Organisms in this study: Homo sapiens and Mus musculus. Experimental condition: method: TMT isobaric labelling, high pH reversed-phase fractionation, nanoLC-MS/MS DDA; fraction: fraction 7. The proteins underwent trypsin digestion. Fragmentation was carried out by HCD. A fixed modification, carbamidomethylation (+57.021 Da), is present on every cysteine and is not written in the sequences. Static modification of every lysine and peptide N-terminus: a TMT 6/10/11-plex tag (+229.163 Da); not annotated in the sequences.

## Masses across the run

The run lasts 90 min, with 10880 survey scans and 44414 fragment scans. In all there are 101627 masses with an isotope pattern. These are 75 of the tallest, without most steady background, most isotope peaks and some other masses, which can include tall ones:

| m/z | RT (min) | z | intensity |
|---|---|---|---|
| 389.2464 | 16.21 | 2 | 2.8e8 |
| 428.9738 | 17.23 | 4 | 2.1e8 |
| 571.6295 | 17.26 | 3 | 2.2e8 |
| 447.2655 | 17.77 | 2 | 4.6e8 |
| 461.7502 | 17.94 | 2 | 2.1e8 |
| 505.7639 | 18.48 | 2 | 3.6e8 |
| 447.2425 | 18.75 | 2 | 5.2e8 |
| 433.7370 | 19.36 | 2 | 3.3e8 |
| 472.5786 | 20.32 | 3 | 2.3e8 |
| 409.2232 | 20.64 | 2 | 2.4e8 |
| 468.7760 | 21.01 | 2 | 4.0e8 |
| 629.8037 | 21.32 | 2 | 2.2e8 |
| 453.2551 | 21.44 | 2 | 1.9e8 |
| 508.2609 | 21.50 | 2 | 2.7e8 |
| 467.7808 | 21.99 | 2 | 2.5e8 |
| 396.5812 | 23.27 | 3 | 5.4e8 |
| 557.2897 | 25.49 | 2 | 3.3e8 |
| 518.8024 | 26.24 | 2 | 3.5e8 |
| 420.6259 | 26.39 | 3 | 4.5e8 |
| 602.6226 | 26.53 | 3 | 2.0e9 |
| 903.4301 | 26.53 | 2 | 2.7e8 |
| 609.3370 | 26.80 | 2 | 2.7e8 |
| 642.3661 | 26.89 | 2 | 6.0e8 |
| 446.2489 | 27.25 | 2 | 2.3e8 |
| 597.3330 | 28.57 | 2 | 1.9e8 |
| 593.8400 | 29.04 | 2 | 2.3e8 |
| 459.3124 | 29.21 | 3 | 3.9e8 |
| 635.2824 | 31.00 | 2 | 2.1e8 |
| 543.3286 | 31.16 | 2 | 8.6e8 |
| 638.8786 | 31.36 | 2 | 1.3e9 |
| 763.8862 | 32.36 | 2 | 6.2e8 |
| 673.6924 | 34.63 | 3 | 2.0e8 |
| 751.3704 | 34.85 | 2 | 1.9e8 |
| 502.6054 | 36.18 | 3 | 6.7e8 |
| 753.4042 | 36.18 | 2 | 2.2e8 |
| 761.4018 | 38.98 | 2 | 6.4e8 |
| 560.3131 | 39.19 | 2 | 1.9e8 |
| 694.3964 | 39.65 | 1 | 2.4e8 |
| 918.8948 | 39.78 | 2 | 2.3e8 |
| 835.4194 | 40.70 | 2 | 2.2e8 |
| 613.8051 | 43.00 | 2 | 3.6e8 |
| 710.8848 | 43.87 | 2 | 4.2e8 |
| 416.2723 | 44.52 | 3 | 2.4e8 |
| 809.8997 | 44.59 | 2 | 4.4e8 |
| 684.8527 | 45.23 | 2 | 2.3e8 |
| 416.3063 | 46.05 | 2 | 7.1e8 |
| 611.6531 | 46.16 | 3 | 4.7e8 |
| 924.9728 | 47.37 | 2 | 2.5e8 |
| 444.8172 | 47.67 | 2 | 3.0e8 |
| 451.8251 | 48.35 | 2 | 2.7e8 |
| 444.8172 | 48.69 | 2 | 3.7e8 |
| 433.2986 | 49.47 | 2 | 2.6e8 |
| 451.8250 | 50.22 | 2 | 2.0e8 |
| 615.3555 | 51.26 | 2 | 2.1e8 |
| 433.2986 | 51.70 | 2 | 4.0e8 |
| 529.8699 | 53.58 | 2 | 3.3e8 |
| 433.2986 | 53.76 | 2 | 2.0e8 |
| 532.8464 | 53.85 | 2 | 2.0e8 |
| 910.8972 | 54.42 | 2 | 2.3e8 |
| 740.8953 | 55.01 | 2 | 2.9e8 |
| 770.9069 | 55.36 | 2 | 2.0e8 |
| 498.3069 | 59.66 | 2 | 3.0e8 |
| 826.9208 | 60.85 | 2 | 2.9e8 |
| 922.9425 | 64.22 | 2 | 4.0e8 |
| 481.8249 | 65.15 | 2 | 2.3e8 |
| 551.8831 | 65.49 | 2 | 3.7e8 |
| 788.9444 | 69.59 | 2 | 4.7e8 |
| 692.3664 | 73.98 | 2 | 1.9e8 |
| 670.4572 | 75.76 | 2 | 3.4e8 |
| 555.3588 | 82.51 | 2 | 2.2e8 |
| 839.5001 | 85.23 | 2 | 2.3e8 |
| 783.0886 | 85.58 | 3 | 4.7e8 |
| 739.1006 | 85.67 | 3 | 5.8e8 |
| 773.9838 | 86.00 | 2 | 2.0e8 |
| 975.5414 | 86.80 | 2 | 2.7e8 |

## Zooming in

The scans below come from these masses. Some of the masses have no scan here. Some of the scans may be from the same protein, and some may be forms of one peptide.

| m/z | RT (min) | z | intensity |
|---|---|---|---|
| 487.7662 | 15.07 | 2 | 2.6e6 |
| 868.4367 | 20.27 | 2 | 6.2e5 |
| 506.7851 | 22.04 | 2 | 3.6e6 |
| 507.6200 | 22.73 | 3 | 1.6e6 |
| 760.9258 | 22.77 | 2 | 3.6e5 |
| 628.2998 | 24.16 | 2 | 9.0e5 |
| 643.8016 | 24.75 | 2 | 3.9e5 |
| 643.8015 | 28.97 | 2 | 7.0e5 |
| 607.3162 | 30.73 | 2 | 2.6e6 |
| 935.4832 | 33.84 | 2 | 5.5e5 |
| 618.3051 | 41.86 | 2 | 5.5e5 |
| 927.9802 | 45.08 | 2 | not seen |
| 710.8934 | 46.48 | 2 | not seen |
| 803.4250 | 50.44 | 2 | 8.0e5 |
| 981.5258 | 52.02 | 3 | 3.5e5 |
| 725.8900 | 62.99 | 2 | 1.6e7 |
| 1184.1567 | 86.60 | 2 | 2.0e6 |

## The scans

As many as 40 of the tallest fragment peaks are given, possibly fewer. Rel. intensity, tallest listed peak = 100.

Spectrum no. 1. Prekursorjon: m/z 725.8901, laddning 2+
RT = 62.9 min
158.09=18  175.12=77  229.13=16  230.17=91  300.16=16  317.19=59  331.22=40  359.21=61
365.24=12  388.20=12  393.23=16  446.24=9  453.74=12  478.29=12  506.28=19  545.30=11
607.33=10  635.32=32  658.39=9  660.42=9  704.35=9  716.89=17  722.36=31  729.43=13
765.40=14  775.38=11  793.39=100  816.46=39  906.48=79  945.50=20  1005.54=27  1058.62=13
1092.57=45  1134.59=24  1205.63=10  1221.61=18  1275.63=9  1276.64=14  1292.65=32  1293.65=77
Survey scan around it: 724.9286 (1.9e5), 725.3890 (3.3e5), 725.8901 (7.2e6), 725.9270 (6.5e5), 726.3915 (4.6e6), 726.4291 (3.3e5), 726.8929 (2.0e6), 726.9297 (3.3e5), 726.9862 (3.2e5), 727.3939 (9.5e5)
Suggested sequence: EFESAIVEAAR (0.99)
From: Spliceosome associated factor 3, U4/U6 recycling protein (Sart3, Q9JLI8)
Assigned peaks: y1-NH3 = 158.09, y1 = 175.12, y2-NH3 = 229.13, whole tag = 230.17, y3-NH3 = 300.16, y3 = 317.19, a1 = 331.22, b1 = 359.21, y4 = 446.24, a2 = 478.29, b2 = 506.28, y5 = 545.30, a3 = 607.33, b3 = 635.32, y6 = 658.39, b4-H2O = 704.35, parent-H2O²⁺ = 716.89, b4 = 722.36, y7 = 729.43, a5 = 765.40, b5-H2O = 775.38, b5 = 793.39, y8 = 816.46, b6 = 906.48, y9 = 945.50, b7 = 1005.54, y10 = 1092.57, b8 = 1134.59, b9 = 1205.63

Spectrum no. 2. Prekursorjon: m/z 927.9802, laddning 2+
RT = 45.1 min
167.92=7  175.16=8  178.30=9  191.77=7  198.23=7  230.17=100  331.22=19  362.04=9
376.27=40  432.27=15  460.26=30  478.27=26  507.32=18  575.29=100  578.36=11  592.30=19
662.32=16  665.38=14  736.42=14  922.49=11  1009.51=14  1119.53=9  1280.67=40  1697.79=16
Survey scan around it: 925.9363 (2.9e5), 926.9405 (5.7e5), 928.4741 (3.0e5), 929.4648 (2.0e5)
Suggested sequence: TEN[Deamidated]SLASGEASAMK (0.99)
From: Spliceosome associated factor 3, U4/U6 recycling protein (Sart3, Q9JLI8)
Assigned peaks: whole tag = 230.17, b1 = 331.22, y1 = 376.27, a2 = 432.27, b2 = 460.26, y2 = 507.32, b3 = 575.29, y3 = 578.36, b4 = 662.32, y4 = 665.38, y5 = 736.42, y7 = 922.49, y8 = 1009.51, b9 = 1119.53, y11 = 1280.67

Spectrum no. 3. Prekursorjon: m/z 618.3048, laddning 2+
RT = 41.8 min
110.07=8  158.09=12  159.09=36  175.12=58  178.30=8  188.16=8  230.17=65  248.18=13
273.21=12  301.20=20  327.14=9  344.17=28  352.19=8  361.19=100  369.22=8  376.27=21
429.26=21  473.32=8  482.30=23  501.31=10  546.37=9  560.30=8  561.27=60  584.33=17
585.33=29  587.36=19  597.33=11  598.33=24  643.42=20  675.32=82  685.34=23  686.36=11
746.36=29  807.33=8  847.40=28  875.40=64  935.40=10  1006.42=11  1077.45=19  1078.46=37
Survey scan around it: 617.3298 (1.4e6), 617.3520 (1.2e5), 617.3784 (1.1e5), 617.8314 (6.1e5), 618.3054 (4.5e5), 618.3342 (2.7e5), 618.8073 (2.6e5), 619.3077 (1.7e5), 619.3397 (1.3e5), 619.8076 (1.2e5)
Suggested sequence: AQMDAEWR (0.99)
From: UPF0488 protein C8orf33 homolog (Q3U6N9)
Assigned peaks: y1-NH3 = 158.09, Imm-W = 159.09, y1 = 175.12, whole tag = 230.17, a1 = 273.21, b1 = 301.20, y2-NH3 = 344.17, y2 = 361.19, b2 = 429.26, b3 = 560.30, y4 = 561.27, b4 = 675.32, b5 = 746.36, y6 = 807.33, a6 = 847.40, b6 = 875.40, y7 = 935.40

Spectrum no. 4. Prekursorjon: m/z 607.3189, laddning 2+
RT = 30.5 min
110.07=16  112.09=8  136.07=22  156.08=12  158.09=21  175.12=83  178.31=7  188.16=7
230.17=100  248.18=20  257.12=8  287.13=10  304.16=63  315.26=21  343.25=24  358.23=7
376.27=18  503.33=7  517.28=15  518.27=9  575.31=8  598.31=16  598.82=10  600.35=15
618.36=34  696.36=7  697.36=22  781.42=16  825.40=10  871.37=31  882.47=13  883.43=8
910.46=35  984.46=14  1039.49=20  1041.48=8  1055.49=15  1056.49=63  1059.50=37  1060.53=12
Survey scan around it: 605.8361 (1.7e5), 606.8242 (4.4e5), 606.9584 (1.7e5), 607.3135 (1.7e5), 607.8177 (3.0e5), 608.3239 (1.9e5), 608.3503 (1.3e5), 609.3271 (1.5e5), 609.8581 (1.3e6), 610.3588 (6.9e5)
Suggested sequence: ISTSYEER (0.65)
From: WD repeat-containing protein 7 (Wdr7, Q920I9), if the peptide is right
Assigned peaks: Imm-R-NH3 = 112.09, Imm-Y = 136.07, y1-NH3 = 158.09, y1 = 175.12, whole tag = 230.17, y2-NH3 = 287.13, y2 = 304.16, a1 = 315.26, b1 = 343.25, a3 = 503.33, parent-H2O²⁺ = 598.31, b4-H2O = 600.35, b4 = 618.36, b5 = 781.42, y7 = 871.37, a6 = 882.47, b6 = 910.46

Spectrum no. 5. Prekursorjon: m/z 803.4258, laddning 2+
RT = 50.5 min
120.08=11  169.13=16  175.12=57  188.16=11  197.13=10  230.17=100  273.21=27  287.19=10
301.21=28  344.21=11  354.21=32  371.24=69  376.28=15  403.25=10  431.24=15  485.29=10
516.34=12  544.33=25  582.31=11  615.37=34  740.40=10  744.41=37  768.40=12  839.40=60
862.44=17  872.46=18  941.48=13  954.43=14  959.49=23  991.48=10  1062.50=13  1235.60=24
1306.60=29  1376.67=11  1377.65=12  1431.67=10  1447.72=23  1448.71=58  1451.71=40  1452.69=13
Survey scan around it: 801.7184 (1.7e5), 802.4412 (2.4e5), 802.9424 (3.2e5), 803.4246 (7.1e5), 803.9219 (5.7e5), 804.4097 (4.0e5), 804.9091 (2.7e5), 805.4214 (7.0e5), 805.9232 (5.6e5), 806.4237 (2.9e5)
Suggested sequence: GGSLAEQSFEPVR (0.99)
From: Ankyrin repeat domain-containing protein 13C (Ankrd13c, Q3UX43)
Assigned peaks: Imm-F = 120.08, internal-PV-CO = 169.13, y1 = 175.12, internal-PV = 197.13, whole tag = 230.17, b1 = 287.19, b2 = 344.21, y3-NH3 = 354.21, y3 = 371.24, a3 = 403.25, b3 = 431.24, a4 = 516.34, b4 = 544.33, b5 = 615.37, b6 = 744.41, y7 = 862.44, b7 = 872.46, b8-H2O = 941.48, b8 = 959.49, y8 = 991.48, y9 = 1062.50, b10 = 1235.60

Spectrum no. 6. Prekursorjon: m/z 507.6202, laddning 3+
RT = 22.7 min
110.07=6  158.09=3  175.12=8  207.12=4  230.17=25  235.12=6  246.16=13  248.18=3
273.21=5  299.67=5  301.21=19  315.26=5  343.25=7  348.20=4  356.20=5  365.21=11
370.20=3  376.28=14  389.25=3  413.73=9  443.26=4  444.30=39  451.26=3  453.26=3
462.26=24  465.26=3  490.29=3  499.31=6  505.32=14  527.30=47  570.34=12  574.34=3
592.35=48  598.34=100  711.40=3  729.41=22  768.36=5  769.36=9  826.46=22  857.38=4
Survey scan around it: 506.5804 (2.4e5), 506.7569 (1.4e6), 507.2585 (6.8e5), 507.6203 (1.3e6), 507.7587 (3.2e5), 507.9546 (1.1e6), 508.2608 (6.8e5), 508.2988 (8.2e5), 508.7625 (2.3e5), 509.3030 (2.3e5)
Suggested sequence: APEAPPHSEK (0.99)
From: SPATS2-like protein (Spats2l, Q91WJ7)
Assigned peaks: Imm-H = 110.07, internal-PH-CO = 207.12, whole tag = 230.17, internal-PH = 235.12, a1 = 273.21, b1 = 301.21, y4-H2O²⁺ = 356.20, y4²⁺ = 365.21, y1 = 376.28, y5²⁺ = 413.73, y6-H2O²⁺ = 453.26, y6²⁺ = 462.26, b7²⁺ = 465.26, a3 = 499.31, y2 = 505.32, b3 = 527.30, a4 = 570.34, y3-H2O = 574.34, y3 = 592.35, b4 = 598.34, y4-H2O = 711.40, y4 = 729.41, y5 = 826.46

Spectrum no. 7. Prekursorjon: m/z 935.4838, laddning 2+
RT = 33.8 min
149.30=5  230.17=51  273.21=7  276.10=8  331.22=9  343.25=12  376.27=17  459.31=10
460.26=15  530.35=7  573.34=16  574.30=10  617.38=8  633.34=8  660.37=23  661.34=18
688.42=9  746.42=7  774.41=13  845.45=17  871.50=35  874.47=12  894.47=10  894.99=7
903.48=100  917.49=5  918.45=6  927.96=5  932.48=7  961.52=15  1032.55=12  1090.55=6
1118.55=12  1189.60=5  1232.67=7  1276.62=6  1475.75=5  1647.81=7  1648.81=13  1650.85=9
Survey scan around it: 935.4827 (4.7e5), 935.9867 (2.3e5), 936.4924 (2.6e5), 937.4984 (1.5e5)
Against scan 2, this peptide measures about 15.01 Da heavier. Shared peaks include scan 2's b1, b2 and y1.
Suggested sequence: TENSLASGEASAM[Oxidation]K (0.99)
From: Spliceosome associated factor 3, U4/U6 recycling protein (Sart3, Q9JLI8)
Assigned peaks: whole tag = 230.17, b1 = 331.22, y1 = 376.27, y2-CH4SO = 459.31, b2 = 460.26, y3-CH4SO = 530.35, b3 = 574.30, y4-CH4SO = 617.38, b4 = 661.34, y5-CH4SO = 688.42, b5 = 774.41, b6 = 845.45, y7-CH4SO = 874.47, parent-CH4SO²⁺ = 903.48, b7 = 932.48, y8-CH4SO = 961.52, y9-CH4SO = 1032.55, a9 = 1090.55, b9 = 1118.55, b10 = 1189.60, y11-CH4SO = 1232.67, b11 = 1276.62, y13-CH4SO = 1475.75

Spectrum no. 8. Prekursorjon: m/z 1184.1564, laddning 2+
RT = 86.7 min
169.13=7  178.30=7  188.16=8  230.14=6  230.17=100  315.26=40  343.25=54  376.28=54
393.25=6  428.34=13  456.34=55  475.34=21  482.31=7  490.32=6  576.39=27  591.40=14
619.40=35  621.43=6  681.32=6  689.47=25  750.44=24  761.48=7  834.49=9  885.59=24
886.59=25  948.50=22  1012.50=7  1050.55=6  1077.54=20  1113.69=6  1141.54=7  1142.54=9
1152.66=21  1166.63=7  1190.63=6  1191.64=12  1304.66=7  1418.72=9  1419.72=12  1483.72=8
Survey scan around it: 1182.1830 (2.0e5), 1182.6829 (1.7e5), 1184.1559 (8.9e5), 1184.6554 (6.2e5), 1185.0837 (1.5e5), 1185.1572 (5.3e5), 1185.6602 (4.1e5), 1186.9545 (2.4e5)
Suggested sequence: ILYMM[Oxidation]DEINNPVLTVK (0.98)
From: Cytochrome c oxidase subunit 2 (Mtco2, P00405)
Assigned peaks: whole tag = 230.17, a1 = 315.26, b1 = 343.25, y1 = 376.28, a2 = 428.34, b2 = 456.34, y2 = 475.34, y3 = 576.39, a3 = 591.40, b3 = 619.40, y4 = 689.47, b4 = 750.44, y6 = 885.59, y6 isotope = 886.59, b6-CH4SO = 948.50, b6 = 1012.50, b7-CH4SO = 1077.54, y8 = 1113.69, b7 = 1141.54, b7 isotope = 1142.54, b8-CH4SO = 1190.63, b10-CH4SO = 1418.72, b10-CH4SO isotope = 1419.72

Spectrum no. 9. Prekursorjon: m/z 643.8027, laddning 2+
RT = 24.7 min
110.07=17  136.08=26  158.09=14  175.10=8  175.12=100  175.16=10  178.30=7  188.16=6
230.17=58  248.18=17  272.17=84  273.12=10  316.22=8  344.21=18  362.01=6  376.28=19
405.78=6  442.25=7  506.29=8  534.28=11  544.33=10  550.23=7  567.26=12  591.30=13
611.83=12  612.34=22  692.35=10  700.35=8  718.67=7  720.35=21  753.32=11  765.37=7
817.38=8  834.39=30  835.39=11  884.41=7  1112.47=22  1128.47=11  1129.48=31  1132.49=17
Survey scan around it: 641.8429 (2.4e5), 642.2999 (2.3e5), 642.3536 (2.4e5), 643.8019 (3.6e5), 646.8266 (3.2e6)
Suggested sequence: NW[Trp->Kynurenin]GENYDR (0.90)
From: Molybdate-anion transporter (Mfsd5, Q921Y4)
Assigned peaks: Imm-Y = 136.08, y1-NH3 = 158.09, y1 = 175.12, whole tag = 230.17, y2-NH3 = 273.12, a1 = 316.22, b1 = 344.21, a2 = 506.29, b2 = 534.28, y4-NH3 = 550.23, y4 = 567.26, b3 = 591.30, a4 = 692.35, b4 = 720.35, y6 = 753.32, b5-NH3 = 817.38, b5 = 834.39, b7 = 1112.47

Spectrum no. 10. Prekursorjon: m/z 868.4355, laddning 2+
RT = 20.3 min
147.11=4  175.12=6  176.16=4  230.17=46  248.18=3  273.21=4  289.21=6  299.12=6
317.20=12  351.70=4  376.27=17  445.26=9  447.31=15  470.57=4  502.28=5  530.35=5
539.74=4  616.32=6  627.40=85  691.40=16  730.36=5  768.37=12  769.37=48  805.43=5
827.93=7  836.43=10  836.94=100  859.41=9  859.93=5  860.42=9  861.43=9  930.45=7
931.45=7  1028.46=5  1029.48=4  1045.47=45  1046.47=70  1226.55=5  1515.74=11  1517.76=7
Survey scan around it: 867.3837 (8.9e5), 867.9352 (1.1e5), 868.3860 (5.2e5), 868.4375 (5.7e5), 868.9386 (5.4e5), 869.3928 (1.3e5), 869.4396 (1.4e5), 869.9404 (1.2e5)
Suggested sequence: SQGGGNEADPM[Oxidation]AK (0.99)
From: SPATS2-like protein (Spats2l, Q91WJ7)
Assigned peaks: whole tag = 230.17, a1 = 289.21, b1 = 317.20, y1 = 376.27, b2 = 445.26, y2 = 447.31, b3 = 502.28, y3-CH4SO = 530.35, b5 = 616.32, y4-CH4SO = 627.40, y4 = 691.40, b6 = 730.36, parent-CH4SO²⁺ = 836.43, b7 = 859.41, parent-NH3²⁺ = 859.93, b7 isotope = 860.42, b8 = 930.45, b8 isotope = 931.45, b9-NH3 = 1028.46, b9 = 1045.47

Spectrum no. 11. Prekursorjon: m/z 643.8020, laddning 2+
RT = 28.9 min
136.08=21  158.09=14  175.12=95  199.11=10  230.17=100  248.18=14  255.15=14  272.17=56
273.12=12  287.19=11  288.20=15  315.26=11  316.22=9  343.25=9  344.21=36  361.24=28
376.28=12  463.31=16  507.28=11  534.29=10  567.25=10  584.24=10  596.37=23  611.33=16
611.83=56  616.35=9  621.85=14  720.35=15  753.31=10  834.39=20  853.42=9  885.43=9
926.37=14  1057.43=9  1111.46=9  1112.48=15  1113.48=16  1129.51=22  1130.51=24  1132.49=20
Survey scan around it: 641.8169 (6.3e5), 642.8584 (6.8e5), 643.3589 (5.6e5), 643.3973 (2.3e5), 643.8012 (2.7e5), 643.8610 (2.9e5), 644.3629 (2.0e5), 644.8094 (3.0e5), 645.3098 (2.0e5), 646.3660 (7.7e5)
The same precursor as scan 9, but 4 min later. Shared peaks include scan 9's b1, b2, b4, b5, b7, y1, y4 and y6.
Suggested sequence: NW[Trp->Kynurenin]GENYDR (0.90)
From: Molybdate-anion transporter (Mfsd5, Q921Y4)
Assigned peaks: Imm-Y = 136.08, y1-NH3 = 158.09, y1 = 175.12, whole tag = 230.17, y2-NH3 = 273.12, a1 = 316.22, b1 = 344.21, b2 = 534.29, y4 = 567.25, b4 = 720.35, y6 = 753.31, b5 = 834.39, b7 = 1112.48, b7 isotope = 1113.48

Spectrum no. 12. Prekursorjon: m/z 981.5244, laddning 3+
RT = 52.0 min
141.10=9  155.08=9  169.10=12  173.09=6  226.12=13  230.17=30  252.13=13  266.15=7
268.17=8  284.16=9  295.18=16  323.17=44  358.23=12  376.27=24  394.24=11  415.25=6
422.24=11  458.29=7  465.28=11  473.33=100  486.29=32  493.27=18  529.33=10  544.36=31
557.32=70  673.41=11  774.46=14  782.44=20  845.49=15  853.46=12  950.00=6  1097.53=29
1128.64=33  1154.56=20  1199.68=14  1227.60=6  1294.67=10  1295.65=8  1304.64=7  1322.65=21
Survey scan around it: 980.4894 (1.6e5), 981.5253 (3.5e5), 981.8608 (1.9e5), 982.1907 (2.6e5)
Suggested sequence: QGAAPQAEN[Deamidated]GPAPGPAVAPSVATEAPK (0.98)
From: Spliceosome associated factor 3, U4/U6 recycling protein (Sart3, Q9JLI8)
Assigned peaks: internal-AP-CO = 141.10, internal-GP = 155.08, internal-AP = 169.10, internal-AT = 173.09, internal-PQ = 226.12, whole tag = 230.17, internal-PGP = 252.13, internal-PAP = 266.15, internal-PAV = 268.17, internal-PSV = 284.16, internal-GPAP = 323.17, b1 = 358.23, y1 = 376.27, b2 = 415.25, internal-PGPAV = 422.24, a3 = 458.29, y2 = 473.33, b3 = 486.29, internal-PGPAVA = 493.27, a4 = 529.33, y3 = 544.36, b4 = 557.32, y4 = 673.41, y5 = 774.46, b6 = 782.44, y6 = 845.49, b7 = 853.46, b9 = 1097.53, y9 = 1128.64, b10 = 1154.56, y10 = 1199.68, b12-H2O = 1304.64, b12 = 1322.65

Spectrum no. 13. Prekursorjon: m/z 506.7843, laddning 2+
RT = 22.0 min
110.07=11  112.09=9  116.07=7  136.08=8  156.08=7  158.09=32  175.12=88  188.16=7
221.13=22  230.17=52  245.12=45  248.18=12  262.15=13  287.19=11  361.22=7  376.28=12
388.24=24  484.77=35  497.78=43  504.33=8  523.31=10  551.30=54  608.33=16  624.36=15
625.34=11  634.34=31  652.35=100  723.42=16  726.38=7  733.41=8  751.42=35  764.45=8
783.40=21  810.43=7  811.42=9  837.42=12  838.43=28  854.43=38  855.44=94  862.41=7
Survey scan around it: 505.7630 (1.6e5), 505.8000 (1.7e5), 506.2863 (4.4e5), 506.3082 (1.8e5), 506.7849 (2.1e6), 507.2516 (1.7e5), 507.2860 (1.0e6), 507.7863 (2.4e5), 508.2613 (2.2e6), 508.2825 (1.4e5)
Suggested sequence: GTYTVSR (0.99)
From: WD repeat-containing protein 7 (Wdr7, Q920I9)
Assigned peaks: Imm-R-NH3 = 112.09, Imm-Y = 136.08, y1-NH3 = 158.09, y1 = 175.12, whole tag = 230.17, y2-NH3 = 245.12, y2 = 262.15, b1 = 287.19, y3 = 361.22, b2 = 388.24, parent-H2O²⁺ = 497.78, a3 = 523.31, b3 = 551.30, a4 = 624.36, b4-H2O = 634.34, b4 = 652.35, a5 = 723.42, y6 = 726.38, b5-H2O = 733.41, b5 = 751.42

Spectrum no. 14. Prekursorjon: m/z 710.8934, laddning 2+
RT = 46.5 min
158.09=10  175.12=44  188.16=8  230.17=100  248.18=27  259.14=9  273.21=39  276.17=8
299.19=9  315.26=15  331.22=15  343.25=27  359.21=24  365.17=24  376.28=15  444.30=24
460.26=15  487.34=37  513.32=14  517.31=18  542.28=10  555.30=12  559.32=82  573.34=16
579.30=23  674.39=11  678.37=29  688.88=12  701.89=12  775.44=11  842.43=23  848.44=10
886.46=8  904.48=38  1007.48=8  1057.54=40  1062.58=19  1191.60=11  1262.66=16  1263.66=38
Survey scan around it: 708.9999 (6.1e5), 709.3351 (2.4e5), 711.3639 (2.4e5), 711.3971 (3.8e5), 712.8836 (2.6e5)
Suggested sequence: ETLTTELQTR (0.99)
From: Polycomb protein Suz12 (Suz12, Q80U70)
Assigned peaks: y1-NH3 = 158.09, y1 = 175.12, whole tag = 230.17, y2-NH3 = 259.14, y2 = 276.17, a1 = 331.22, b1 = 359.21, b2 = 460.26, y4 = 517.31, b3 = 573.34, b4 = 674.39, parent-H2O²⁺ = 701.89, b5 = 775.44, y7 = 848.44, b6-H2O = 886.46, b6 = 904.48, y9 = 1062.58

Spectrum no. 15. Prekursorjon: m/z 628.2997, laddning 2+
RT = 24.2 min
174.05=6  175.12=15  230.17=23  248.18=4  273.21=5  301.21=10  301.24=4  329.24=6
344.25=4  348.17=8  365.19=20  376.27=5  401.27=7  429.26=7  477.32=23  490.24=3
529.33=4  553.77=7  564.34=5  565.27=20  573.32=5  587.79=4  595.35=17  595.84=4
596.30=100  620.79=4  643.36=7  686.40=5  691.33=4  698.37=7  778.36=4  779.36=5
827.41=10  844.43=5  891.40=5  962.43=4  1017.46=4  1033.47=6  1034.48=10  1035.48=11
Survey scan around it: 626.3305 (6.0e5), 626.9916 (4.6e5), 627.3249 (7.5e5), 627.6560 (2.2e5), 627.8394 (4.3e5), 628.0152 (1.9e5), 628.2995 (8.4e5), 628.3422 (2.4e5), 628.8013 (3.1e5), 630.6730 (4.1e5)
Against scan 3, the neutral mass is about 19.99 Da heavier. Shared peaks include that scan's b1, b2 and y1.
Suggested sequence: AQM[Oxidation]DAEW[Trp->Kynurenin]R (0.90)
From: UPF0488 protein C8orf33 homolog (Q3U6N9)
Assigned peaks: y1 = 175.12, whole tag = 230.17, a1 = 273.21, b1 = 301.21, y2-NH3 = 348.17, y2 = 365.19, a2 = 401.27, b2 = 429.26, y4 = 565.27, parent-CH4SO²⁺ = 596.30, b4 = 691.33, b5-CH4SO = 698.37, b6-CH4SO = 827.41, b6 = 891.40

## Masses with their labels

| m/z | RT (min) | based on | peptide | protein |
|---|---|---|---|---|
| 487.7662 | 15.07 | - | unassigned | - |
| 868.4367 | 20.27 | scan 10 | SQGGGNEADPM[Oxidation]AK | Spats2l |
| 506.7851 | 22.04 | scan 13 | GTYTVSR | Wdr7 |
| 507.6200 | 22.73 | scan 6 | APEAPPHSEK | Spats2l |
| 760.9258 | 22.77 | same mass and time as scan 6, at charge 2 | APEAPPHSEK | Spats2l |
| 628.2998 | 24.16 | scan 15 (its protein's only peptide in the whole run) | AQM[Oxidation]DAEW[Trp->Kynurenin]R | UPF0488 protein C8orf33 homolog (Q3U6N9) (rests on one peptide) |
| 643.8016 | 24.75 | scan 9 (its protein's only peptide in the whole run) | NW[Trp->Kynurenin]GENYDR | Mfsd5 (rests on one peptide) |
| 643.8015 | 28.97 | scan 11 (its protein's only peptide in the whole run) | NW[Trp->Kynurenin]GENYDR | Mfsd5 (rests on one peptide) |
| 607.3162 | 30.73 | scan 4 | ISTSYEER (uncertain) | Wdr7, if the peptide is right |
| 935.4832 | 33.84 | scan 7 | TENSLASGEASAM[Oxidation]K | Sart3 |
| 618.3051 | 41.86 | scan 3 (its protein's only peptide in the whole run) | AQMDAEWR | UPF0488 protein C8orf33 homolog (Q3U6N9) (rests on one peptide) |
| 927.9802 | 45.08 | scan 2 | TEN[Deamidated]SLASGEASAMK | Sart3 |
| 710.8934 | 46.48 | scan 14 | ETLTTELQTR | Suz12 |
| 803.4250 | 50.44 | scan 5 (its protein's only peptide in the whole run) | GGSLAEQSFEPVR | Ankrd13c (rests on one peptide) |
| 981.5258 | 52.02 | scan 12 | QGAAPQAEN[Deamidated]GPAPGPAVAPSVATEAPK | Sart3 |
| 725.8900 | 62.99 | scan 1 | EFESAIVEAAR | Sart3 |
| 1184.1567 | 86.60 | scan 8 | ILYMM[Oxidation]DEINNPVLTVK | Mtco2 |

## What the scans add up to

- Scans 1, 2, 7 and 12: 3 peptides of Spliceosome associated factor 3, U4/U6 recycling protein (Sart3, Q9JLI8). These scans cover residues 234-244, 648-661 and 923-949 of its 962 residues.
- Scans 6 and 10: 2 peptides of SPATS2-like protein (Spats2l, Q91WJ7). These scans cover residues 452-464 and 498-507 of its 558 residues.